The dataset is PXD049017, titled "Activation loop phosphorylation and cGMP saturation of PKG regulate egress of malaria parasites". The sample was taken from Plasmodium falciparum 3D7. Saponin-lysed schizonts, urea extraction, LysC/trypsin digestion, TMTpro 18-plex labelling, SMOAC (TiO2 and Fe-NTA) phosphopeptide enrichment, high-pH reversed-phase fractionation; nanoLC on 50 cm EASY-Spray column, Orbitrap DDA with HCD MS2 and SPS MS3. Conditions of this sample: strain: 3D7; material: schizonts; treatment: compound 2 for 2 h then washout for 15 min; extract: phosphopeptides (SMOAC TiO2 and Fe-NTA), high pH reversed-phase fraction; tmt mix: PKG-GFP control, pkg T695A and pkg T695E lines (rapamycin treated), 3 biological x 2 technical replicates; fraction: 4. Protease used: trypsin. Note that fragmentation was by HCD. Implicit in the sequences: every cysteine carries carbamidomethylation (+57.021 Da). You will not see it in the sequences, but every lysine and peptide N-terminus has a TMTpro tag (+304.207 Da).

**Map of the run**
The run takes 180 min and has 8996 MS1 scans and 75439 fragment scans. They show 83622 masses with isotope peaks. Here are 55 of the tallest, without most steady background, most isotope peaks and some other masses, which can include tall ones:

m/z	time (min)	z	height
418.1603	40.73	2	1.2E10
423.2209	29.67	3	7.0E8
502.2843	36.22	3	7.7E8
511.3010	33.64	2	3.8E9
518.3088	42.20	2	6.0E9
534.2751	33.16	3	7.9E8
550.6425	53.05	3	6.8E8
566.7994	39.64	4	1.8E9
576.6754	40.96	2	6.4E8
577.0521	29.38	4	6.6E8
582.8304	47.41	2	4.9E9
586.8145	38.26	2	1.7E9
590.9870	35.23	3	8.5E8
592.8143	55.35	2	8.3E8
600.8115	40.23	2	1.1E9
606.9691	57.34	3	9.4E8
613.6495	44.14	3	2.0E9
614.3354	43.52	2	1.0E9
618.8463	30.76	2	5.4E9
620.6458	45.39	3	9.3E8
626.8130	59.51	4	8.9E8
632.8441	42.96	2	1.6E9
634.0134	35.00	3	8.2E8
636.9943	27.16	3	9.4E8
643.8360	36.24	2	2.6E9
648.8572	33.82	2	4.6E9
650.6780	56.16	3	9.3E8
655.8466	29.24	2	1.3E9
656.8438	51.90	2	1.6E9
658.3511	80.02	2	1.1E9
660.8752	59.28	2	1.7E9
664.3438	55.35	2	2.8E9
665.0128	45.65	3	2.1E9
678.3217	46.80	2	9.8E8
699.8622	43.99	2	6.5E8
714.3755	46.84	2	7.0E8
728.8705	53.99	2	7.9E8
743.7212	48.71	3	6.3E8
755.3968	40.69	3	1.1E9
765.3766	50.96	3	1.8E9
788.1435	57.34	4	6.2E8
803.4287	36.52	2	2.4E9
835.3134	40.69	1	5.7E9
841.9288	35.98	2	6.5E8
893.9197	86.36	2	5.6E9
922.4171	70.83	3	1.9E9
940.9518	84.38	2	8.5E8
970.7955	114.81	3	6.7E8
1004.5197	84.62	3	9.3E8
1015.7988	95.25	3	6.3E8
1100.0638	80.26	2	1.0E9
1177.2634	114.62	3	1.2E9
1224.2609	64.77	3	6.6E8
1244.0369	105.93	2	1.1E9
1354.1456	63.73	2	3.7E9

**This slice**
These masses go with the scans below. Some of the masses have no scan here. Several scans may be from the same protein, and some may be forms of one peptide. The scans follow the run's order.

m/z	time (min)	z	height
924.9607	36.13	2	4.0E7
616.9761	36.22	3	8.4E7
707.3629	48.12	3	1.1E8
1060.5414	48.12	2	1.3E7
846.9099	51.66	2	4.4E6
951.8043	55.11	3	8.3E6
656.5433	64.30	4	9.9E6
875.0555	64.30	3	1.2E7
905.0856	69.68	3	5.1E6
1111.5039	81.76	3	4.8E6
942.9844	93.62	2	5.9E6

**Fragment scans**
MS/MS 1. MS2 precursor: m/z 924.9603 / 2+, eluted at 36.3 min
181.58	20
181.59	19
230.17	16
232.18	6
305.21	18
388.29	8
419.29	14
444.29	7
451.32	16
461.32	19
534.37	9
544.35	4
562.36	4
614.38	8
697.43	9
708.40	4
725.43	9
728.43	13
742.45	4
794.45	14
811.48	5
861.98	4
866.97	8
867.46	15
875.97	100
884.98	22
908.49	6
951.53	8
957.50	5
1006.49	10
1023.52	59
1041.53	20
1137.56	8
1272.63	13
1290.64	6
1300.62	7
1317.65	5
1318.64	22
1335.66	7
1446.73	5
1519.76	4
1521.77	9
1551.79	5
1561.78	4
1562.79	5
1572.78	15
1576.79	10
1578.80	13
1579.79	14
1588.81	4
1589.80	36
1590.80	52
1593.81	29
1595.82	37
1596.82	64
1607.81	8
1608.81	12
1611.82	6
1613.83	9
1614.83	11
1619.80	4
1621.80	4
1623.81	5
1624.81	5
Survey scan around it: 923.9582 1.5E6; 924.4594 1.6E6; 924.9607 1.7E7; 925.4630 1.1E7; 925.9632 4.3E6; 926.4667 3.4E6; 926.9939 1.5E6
Call: RTYS(+79.97)NDNYK
Assignment confidence: very high, 99%
Ion assignments: 875.97 (parent-H3PO4 2+), 1023.52 (b6-H3PO4), 461.32 (b1), 305.21 (tag ion), 451.32 (y1), 794.45 (b4-H3PO4), 728.43 (y3), 534.37 (a2), 697.43 (a3), 725.43 (b3), 1137.56 (b7-H3PO4), 614.38 (y2), 1300.62 (b8-H3PO4), 908.49 (b5-H3PO4), 1290.64 (y8-H3PO4), 957.50 (y5), 708.40 (b3-NH3), 544.35 (b2-H2O), 562.36 (b2)

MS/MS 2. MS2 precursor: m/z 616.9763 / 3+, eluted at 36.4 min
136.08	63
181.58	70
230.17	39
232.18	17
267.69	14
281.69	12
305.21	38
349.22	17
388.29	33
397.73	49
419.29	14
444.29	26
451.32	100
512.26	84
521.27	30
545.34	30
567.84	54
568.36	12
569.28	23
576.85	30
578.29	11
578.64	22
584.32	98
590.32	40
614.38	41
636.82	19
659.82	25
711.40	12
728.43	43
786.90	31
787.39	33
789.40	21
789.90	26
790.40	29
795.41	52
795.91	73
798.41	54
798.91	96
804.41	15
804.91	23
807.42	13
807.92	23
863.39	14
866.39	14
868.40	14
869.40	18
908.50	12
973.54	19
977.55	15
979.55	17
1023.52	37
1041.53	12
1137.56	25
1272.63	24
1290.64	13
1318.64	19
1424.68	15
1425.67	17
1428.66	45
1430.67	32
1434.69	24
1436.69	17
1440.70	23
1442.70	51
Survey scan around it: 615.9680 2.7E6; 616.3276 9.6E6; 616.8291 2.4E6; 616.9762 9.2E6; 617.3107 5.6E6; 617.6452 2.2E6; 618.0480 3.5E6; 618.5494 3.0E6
Same neutral mass as scan 1, in a different charge state and at about the same time. Recurring here: scan 1's y1, y2 and y3.
Call: RTYS(+79.97)NDNYK
Assignment confidence: very high, 99%
Ion assignments: 451.32 (y1), 584.32 (parent-H3PO4 3+), 512.26 (b6-H3PO4 2+), 136.08 (imm(Y)), 397.73 (b4-H3PO4 2+), 728.43 (y3), 614.38 (y2), 305.21 (tag ion), 1023.52 (b6-H3PO4), 545.34 (b2-NH3), 1137.56 (b7-H3PO4), 569.28 (b7-H3PO4 2+), 1290.64 (y8-H3PO4), 281.69 (b2 2+), 711.40 (y3-NH3), 908.50 (b5-H3PO4)

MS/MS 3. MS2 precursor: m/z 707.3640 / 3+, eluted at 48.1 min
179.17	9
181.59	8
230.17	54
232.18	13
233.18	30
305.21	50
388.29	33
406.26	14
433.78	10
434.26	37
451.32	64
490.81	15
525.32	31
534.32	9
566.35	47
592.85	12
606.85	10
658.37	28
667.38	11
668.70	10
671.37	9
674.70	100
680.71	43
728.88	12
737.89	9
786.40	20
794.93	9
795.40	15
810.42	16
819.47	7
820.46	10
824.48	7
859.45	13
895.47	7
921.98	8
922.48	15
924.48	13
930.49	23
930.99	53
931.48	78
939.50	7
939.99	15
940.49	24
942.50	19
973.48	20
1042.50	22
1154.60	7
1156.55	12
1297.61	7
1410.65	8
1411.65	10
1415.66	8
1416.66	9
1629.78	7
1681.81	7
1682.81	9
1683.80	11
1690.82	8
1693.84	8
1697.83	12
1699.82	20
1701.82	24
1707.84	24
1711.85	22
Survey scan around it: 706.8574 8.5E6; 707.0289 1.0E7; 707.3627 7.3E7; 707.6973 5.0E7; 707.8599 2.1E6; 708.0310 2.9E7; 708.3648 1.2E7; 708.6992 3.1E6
Call: EKNS(+79.97)YEDDK
Assignment confidence: very high, 99%
Ion assignments: 674.70 (parent-H3PO4 3+), 451.32 (y1), 305.21 (tag ion), 566.35 (y2), 434.26 (b1), 525.32 (b4-H3PO4 2+), 1042.50 (y6-H3PO4), 786.40 (b8-H3PO4 2+), 973.48 (y5), 810.42 (y4), 490.81 (b3 2+), 406.26 (a1), 1156.55 (y7-H3PO4), 728.88 (b7-H3PO4 2+), 433.78 (b2 2+), 606.85 (b5-H3PO4 2+), 671.37 (b6-H3PO4 2+), 794.93 (y8-H3PO4 2+)

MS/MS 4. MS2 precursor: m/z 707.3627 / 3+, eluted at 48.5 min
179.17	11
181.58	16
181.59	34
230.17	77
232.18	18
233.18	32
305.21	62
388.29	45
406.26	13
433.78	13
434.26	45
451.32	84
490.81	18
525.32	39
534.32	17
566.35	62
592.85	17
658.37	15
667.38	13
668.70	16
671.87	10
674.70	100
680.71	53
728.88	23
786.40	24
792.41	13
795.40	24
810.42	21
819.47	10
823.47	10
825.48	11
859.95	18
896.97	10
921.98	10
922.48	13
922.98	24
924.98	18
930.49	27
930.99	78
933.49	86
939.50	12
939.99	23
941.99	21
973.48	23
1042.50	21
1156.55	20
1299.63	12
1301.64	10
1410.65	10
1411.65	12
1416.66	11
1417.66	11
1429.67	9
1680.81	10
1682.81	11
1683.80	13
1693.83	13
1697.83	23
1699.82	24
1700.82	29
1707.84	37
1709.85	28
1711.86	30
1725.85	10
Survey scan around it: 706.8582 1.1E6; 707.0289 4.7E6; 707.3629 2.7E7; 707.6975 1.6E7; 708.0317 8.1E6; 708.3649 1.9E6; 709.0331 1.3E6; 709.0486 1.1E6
The same precursor as scan 3 and at about the same time. Recurring here: that scan's b1, b2 2+, b3 2+, y1, y2, y4 and y5.
Call: EKNS(+79.97)YEDDK
Assignment confidence: very high, 99%
Ion assignments: 674.70 (parent-H3PO4 3+), 451.32 (y1), 305.21 (tag ion), 566.35 (y2), 434.26 (b1), 525.32 (b4-H3PO4 2+), 786.40 (b8-H3PO4 2+), 973.48 (y5), 728.88 (b7-H3PO4 2+), 810.42 (y4), 1042.50 (y6-H3PO4), 1156.55 (y7-H3PO4), 490.81 (b3 2+), 792.41 (y4-H2O), 433.78 (b2 2+), 406.26 (a1)

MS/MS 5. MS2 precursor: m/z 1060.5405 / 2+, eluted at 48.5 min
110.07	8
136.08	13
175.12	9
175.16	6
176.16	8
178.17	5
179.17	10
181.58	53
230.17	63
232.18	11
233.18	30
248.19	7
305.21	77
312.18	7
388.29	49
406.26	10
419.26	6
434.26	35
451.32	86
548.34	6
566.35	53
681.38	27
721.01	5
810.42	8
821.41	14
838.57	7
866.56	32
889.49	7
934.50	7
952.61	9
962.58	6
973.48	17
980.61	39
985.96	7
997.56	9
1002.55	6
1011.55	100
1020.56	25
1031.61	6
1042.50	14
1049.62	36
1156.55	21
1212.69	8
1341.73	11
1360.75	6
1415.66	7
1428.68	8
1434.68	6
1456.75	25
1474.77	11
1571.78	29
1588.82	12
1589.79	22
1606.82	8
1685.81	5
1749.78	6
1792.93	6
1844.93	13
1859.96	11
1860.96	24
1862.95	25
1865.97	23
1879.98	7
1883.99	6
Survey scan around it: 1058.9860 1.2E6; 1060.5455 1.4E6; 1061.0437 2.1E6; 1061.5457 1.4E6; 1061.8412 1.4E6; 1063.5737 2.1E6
The same neutral mass as scan 4, at another charge and at about the same time. The peaks in common include scan 4's b1, y1, y2, y4 and y5.
Call: EKNS(+79.97)YEDDK
Assignment confidence: very high, 99%
Ion assignments: 1011.55 (parent-H3PO4 2+), 451.32 (y1), 305.21 (tag ion), 566.35 (y2), 980.61 (b3), 1049.62 (b4-H3PO4), 434.26 (b1), 866.56 (b2), 1571.78 (b8-H3PO4), 681.38 (y3), 1456.75 (b7-H3PO4), 1156.55 (y7-H3PO4), 973.48 (y5), 1042.50 (y6-H3PO4), 136.08 (imm(Y)), 1341.73 (b6-H3PO4), 406.26 (a1), 952.61 (a3), 810.42 (y4), 1212.69 (b5-H3PO4), 838.57 (a2), 548.34 (y2-H2O)

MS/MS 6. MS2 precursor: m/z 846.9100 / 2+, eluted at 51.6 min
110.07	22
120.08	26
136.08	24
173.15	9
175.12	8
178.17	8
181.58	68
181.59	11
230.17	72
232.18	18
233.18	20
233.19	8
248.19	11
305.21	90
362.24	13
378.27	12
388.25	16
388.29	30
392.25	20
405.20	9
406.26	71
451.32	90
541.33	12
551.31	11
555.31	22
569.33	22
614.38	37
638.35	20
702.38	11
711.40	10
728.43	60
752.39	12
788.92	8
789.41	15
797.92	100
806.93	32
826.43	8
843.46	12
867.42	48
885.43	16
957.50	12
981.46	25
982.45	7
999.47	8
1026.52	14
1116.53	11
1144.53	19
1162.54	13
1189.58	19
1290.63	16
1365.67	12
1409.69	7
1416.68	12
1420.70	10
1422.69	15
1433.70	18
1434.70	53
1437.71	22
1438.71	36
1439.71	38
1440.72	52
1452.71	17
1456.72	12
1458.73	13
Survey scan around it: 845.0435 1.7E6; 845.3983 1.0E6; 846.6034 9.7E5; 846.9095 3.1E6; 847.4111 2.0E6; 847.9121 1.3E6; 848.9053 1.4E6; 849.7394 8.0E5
Relative to scan 1, this peptide measures about 156.10 Da lighter. Recurring here: that scan's y1, y2, y3 and y5. Moved by the same mass: scan 1's b2 to 406.26 (b1 here), b3 to 569.33 (b2 here).
Call: TYS(+79.97)NDNYK
Assignment confidence: very high, 99%
Ion assignments: 797.92 (parent-H3PO4 2+), 305.21 (tag ion), 451.32 (y1), 406.26 (b1), 728.43 (y3), 867.42 (b5-H3PO4), 614.38 (y2), 981.46 (b6-H3PO4), 136.08 (imm(Y)), 569.33 (b2), 638.35 (b3-H3PO4), 1144.53 (b7-H3PO4), 1189.58 (y7-H3PO4), 1026.52 (y6-H3PO4), 843.46 (y4), 541.33 (a2), 378.27 (a1), 752.39 (b4-H3PO4), 957.50 (y5), 551.31 (b2-H2O), 711.40 (y3-NH3), 826.43 (y4-NH3)

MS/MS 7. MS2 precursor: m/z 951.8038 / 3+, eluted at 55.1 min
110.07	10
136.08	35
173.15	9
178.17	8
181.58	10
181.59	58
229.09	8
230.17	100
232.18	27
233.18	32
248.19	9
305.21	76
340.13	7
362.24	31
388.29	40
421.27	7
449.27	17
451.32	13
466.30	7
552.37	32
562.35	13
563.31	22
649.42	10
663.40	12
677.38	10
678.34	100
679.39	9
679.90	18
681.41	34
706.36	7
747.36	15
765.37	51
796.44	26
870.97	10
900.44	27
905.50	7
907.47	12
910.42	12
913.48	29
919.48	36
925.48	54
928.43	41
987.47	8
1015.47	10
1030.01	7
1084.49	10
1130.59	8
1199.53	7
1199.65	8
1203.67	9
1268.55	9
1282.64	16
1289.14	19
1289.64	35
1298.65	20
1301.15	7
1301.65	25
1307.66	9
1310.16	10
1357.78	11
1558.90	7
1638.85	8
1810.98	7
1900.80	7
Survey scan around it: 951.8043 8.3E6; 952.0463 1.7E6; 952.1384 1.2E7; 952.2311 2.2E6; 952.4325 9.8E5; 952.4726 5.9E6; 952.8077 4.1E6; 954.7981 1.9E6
Call: GSNDSYSS(+79.97)NSIKEDEKT
Assignment confidence: low, 60%
Alternative assignments: GSNDSYSSNS(+79.97)IKEDEKT [very low, 35%]
These differ only in where the modification sits.
Ion assignments, taking the likeliest candidate: 678.34 (b4), 305.21 (tag ion), 925.48 (y5), 765.37 (b5), 928.43 (b6), 136.08 (imm(Y)), 681.41 (y3), 552.37 (y2), 362.24 (b1), 900.44 (a6), 796.44 (y4), 563.31 (b3), 449.27 (b2), 747.36 (b5-H2O), 562.35 (KE internal), 910.42 (b6-H2O), 907.47 (y5-H2O), 663.40 (y3-H2O), 1357.78 (y6), 1015.47 (b7), 1084.49 (b8-H3PO4), 677.38 (KED internal), 679.39 (y6 2+), 987.47 (a7), 421.27 (a2)

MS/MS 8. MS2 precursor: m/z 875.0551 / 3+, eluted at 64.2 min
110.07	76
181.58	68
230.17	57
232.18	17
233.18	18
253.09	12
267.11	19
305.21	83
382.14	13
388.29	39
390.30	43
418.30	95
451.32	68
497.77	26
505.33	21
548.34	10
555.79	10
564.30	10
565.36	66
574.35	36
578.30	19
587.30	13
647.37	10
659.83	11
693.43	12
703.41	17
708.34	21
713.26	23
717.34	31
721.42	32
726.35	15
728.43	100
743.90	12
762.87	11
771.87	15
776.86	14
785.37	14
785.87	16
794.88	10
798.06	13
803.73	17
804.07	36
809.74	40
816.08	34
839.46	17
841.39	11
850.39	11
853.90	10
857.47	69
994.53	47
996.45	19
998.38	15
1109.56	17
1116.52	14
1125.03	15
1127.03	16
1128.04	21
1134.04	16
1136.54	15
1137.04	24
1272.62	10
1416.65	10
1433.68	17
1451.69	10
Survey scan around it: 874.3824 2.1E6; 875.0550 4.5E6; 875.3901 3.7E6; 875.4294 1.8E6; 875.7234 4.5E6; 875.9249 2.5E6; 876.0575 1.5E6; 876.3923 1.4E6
Call: ISS(+79.97)FHS(+79.97)NNYDHEYNK
Assignment confidence: very high, 98%
Ion assignments: 728.43 (y3), 418.30 (b1), 305.21 (tag ion), 110.07 (imm(H)), 857.47 (y4), 451.32 (y1), 565.36 (y2), 994.53 (y5), 390.30 (a1), 574.35 (b3-H3PO4), 721.42 (b4-H3PO4), 497.77 (y5 2+), 505.33 (b2), 267.11 (HE internal), 839.46 (y4-H2O), 1109.56 (y6), 785.87 (y10-H3PO4 2+ isotope), 785.37 (y10-H3PO4 2+), 382.14 (DHE internal), 253.09 (DH internal), 853.90 (y11-H3PO4 2+), 548.34 (y2-NH3), 1272.62 (y7)

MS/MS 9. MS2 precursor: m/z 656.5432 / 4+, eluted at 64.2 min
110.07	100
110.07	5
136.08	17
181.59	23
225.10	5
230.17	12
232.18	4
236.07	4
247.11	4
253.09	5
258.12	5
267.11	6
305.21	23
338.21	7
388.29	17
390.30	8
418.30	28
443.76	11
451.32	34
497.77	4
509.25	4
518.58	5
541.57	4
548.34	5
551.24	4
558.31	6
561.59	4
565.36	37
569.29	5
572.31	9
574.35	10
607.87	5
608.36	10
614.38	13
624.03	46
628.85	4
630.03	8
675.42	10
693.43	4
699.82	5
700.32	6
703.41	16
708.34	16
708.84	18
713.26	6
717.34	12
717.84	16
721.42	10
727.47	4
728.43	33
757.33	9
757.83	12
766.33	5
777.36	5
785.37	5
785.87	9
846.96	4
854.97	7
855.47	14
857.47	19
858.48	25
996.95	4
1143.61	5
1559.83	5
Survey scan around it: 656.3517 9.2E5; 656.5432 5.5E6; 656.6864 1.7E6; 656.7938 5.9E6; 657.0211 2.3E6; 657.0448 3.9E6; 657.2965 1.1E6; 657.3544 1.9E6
The same neutral mass as scan 8, in a different charge state and at about the same time. Recurring here: that scan's b1, y1, y2, y3, y4 and y5 2+.
Call: ISS(+79.97)FHS(+79.97)NNYDHEYNK
Assignment confidence: low, 55%
Alternative assignments: IS(+79.97)SFHS(+79.97)NNYDHEYNK [very low, 35%]
These differ only in where the modification sits.
Ion assignments, taking the likeliest candidate: 110.07 (imm(H)), 565.36 (y2), 451.32 (y1), 728.43 (y3), 418.30 (b1), 858.48 (b5-H3PO4), 305.21 (tag ion), 857.47 (y4), 136.08 (imm(Y)), 721.42 (b4-H3PO4), 574.35 (b3-H3PO4), 785.87 (y10-H3PO4 2+ isotope), 390.30 (a1), 267.11 (HE internal), 548.34 (y2-NH3), 766.33 (b10-H3PO4 2+), 253.09 (DH internal), 785.37 (y10-H3PO4 2+), 225.10 (DH-CO internal), 497.77 (y5 2+)

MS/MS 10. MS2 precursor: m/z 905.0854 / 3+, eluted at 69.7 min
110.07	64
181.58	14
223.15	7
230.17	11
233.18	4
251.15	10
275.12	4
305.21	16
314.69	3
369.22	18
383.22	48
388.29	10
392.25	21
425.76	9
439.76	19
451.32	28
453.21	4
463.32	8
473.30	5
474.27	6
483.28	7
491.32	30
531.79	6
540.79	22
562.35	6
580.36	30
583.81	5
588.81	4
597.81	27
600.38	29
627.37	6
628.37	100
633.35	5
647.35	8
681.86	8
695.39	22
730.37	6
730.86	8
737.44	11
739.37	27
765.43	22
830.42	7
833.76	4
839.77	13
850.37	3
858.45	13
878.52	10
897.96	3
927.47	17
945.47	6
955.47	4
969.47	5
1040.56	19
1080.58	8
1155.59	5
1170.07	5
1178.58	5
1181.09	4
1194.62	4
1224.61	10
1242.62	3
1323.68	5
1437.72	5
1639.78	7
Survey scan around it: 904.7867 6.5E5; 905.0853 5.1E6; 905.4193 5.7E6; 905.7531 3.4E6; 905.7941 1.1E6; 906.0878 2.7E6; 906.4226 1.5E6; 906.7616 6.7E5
Call: SVHHLSDNVS(+79.97)DLS(+79.97)YDEK
Assignment confidence: very high, 99%
Ion assignments: 628.37 (b3), 110.07 (imm(H)), 383.22 (b4 2+), 491.32 (b2), 580.36 (y2), 600.38 (a3), 451.32 (y1), 597.81 (b8 2+), 739.37 (b11-H3PO4 2+), 540.79 (b7 2+), 695.39 (y3), 765.43 (b4), 392.25 (b1), 1040.56 (y6-H3PO4), 439.76 (b5 2+), 927.47 (y5-H3PO4), 305.21 (tag ion), 858.45 (y4), 737.44 (a4), 878.52 (b5), 251.15 (HL internal), 647.35 (b9 2+), 681.86 (b10-H3PO4 2+), 1080.58 (b7), 463.32 (a2), 223.15 (HL-CO internal), 483.28 (b6 2+), 562.35 (y2-H2O), 531.79 (b7-H2O 2+), 474.27 (b6-H2O 2+), 1155.59 (y7-H3PO4), 473.30 (b2-H2O), 1194.62 (b8), 453.21 (HLSD internal), 275.12 (HH internal), 588.81 (b8-H2O 2+), 314.69 (b3 2+)

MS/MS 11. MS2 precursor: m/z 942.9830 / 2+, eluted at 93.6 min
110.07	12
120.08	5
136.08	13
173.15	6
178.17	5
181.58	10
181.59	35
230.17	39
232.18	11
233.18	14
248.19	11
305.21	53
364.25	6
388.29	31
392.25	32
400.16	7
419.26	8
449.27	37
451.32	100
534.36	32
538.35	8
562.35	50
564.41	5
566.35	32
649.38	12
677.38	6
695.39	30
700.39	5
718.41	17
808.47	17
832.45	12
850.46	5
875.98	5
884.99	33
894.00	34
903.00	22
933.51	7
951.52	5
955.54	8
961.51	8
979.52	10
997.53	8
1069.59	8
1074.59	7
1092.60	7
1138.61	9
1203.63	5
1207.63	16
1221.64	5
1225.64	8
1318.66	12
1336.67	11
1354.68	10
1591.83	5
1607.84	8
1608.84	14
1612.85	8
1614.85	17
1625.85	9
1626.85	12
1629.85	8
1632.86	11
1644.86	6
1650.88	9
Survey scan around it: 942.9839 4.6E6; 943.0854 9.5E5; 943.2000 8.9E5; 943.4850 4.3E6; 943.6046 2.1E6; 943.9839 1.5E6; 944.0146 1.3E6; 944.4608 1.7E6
Call: SGISS(+79.97)NFIEDK
Assignment confidence: very high, 99%
Ion assignments: 451.32 (y1), 305.21 (tag ion), 562.35 (b3), 449.27 (b2), 894.00 (parent-H3PO4 2+), 392.25 (b1), 566.35 (y2), 534.36 (a3), 695.39 (y3), 718.41 (b5-H3PO4), 808.47 (y4), 832.45 (b6-H3PO4), 649.38 (b4), 1336.67 (b10-H3PO4), 979.52 (b7-H3PO4), 1138.61 (y7-H3PO4), 1069.59 (y6), 955.54 (y5), 1225.64 (y8-H3PO4), 1092.60 (b8-H3PO4), 677.38 (y3-H2O), 364.25 (a1), 1221.64 (b9-H3PO4), 120.08 (imm(F))

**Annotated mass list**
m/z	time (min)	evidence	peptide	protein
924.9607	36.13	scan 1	RTYS(+79.97)NDNYK	Uncharacterized protein (A0A143ZVJ7)
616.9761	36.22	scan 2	RTYS(+79.97)NDNYK	Uncharacterized protein (A0A143ZVJ7)
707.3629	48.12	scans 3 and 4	EKNS(+79.97)YEDDK	Calcium-dependent protein kinase 7 (Q8IID2)
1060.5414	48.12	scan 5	EKNS(+79.97)YEDDK	Calcium-dependent protein kinase 7 (Q8IID2)
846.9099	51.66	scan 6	TYS(+79.97)NDNYK	Uncharacterized protein (A0A143ZVJ7)
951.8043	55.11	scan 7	GSNDSYSS(+79.97)NSIKEDEKT (site uncertain)	Uncharacterized protein (Q8IEJ4)
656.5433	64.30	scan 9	ISS(+79.97)FHS(+79.97)NNYDHEYNK (site uncertain)	Uncharacterized protein (Q8IEJ4)
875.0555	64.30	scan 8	ISS(+79.97)FHS(+79.97)NNYDHEYNK	Uncharacterized protein (Q8IEJ4)
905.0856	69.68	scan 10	SVHHLSDNVS(+79.97)DLS(+79.97)YDEK	Calcium-dependent protein kinase 7 (Q8IID2)
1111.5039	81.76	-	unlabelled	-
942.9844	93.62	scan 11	SGISS(+79.97)NFIEDK	Uncharacterized protein (Q8IEJ4)

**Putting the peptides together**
- Scans 1, 2 and 6: 2 peptides of Uncharacterized protein (PF3D7_0717600, A0A143ZVJ7). These scans cover residues 61-69 of its 1053 residues.
- Scans 3, 4, 5 and 10: 2 peptides of Calcium-dependent protein kinase 7 (PF3D7_1123100, Q8IID2). These scans cover residues 1017-1025 and 1038-1054 of its 2265 residues.
- Scans 7, 8, 9 and 11: 3 peptides of Uncharacterized protein (PF3D7_1312800, Q8IEJ4). These scans cover residues 2229-2243, 2248-2258 and 2345-2361 of its 2361 residues.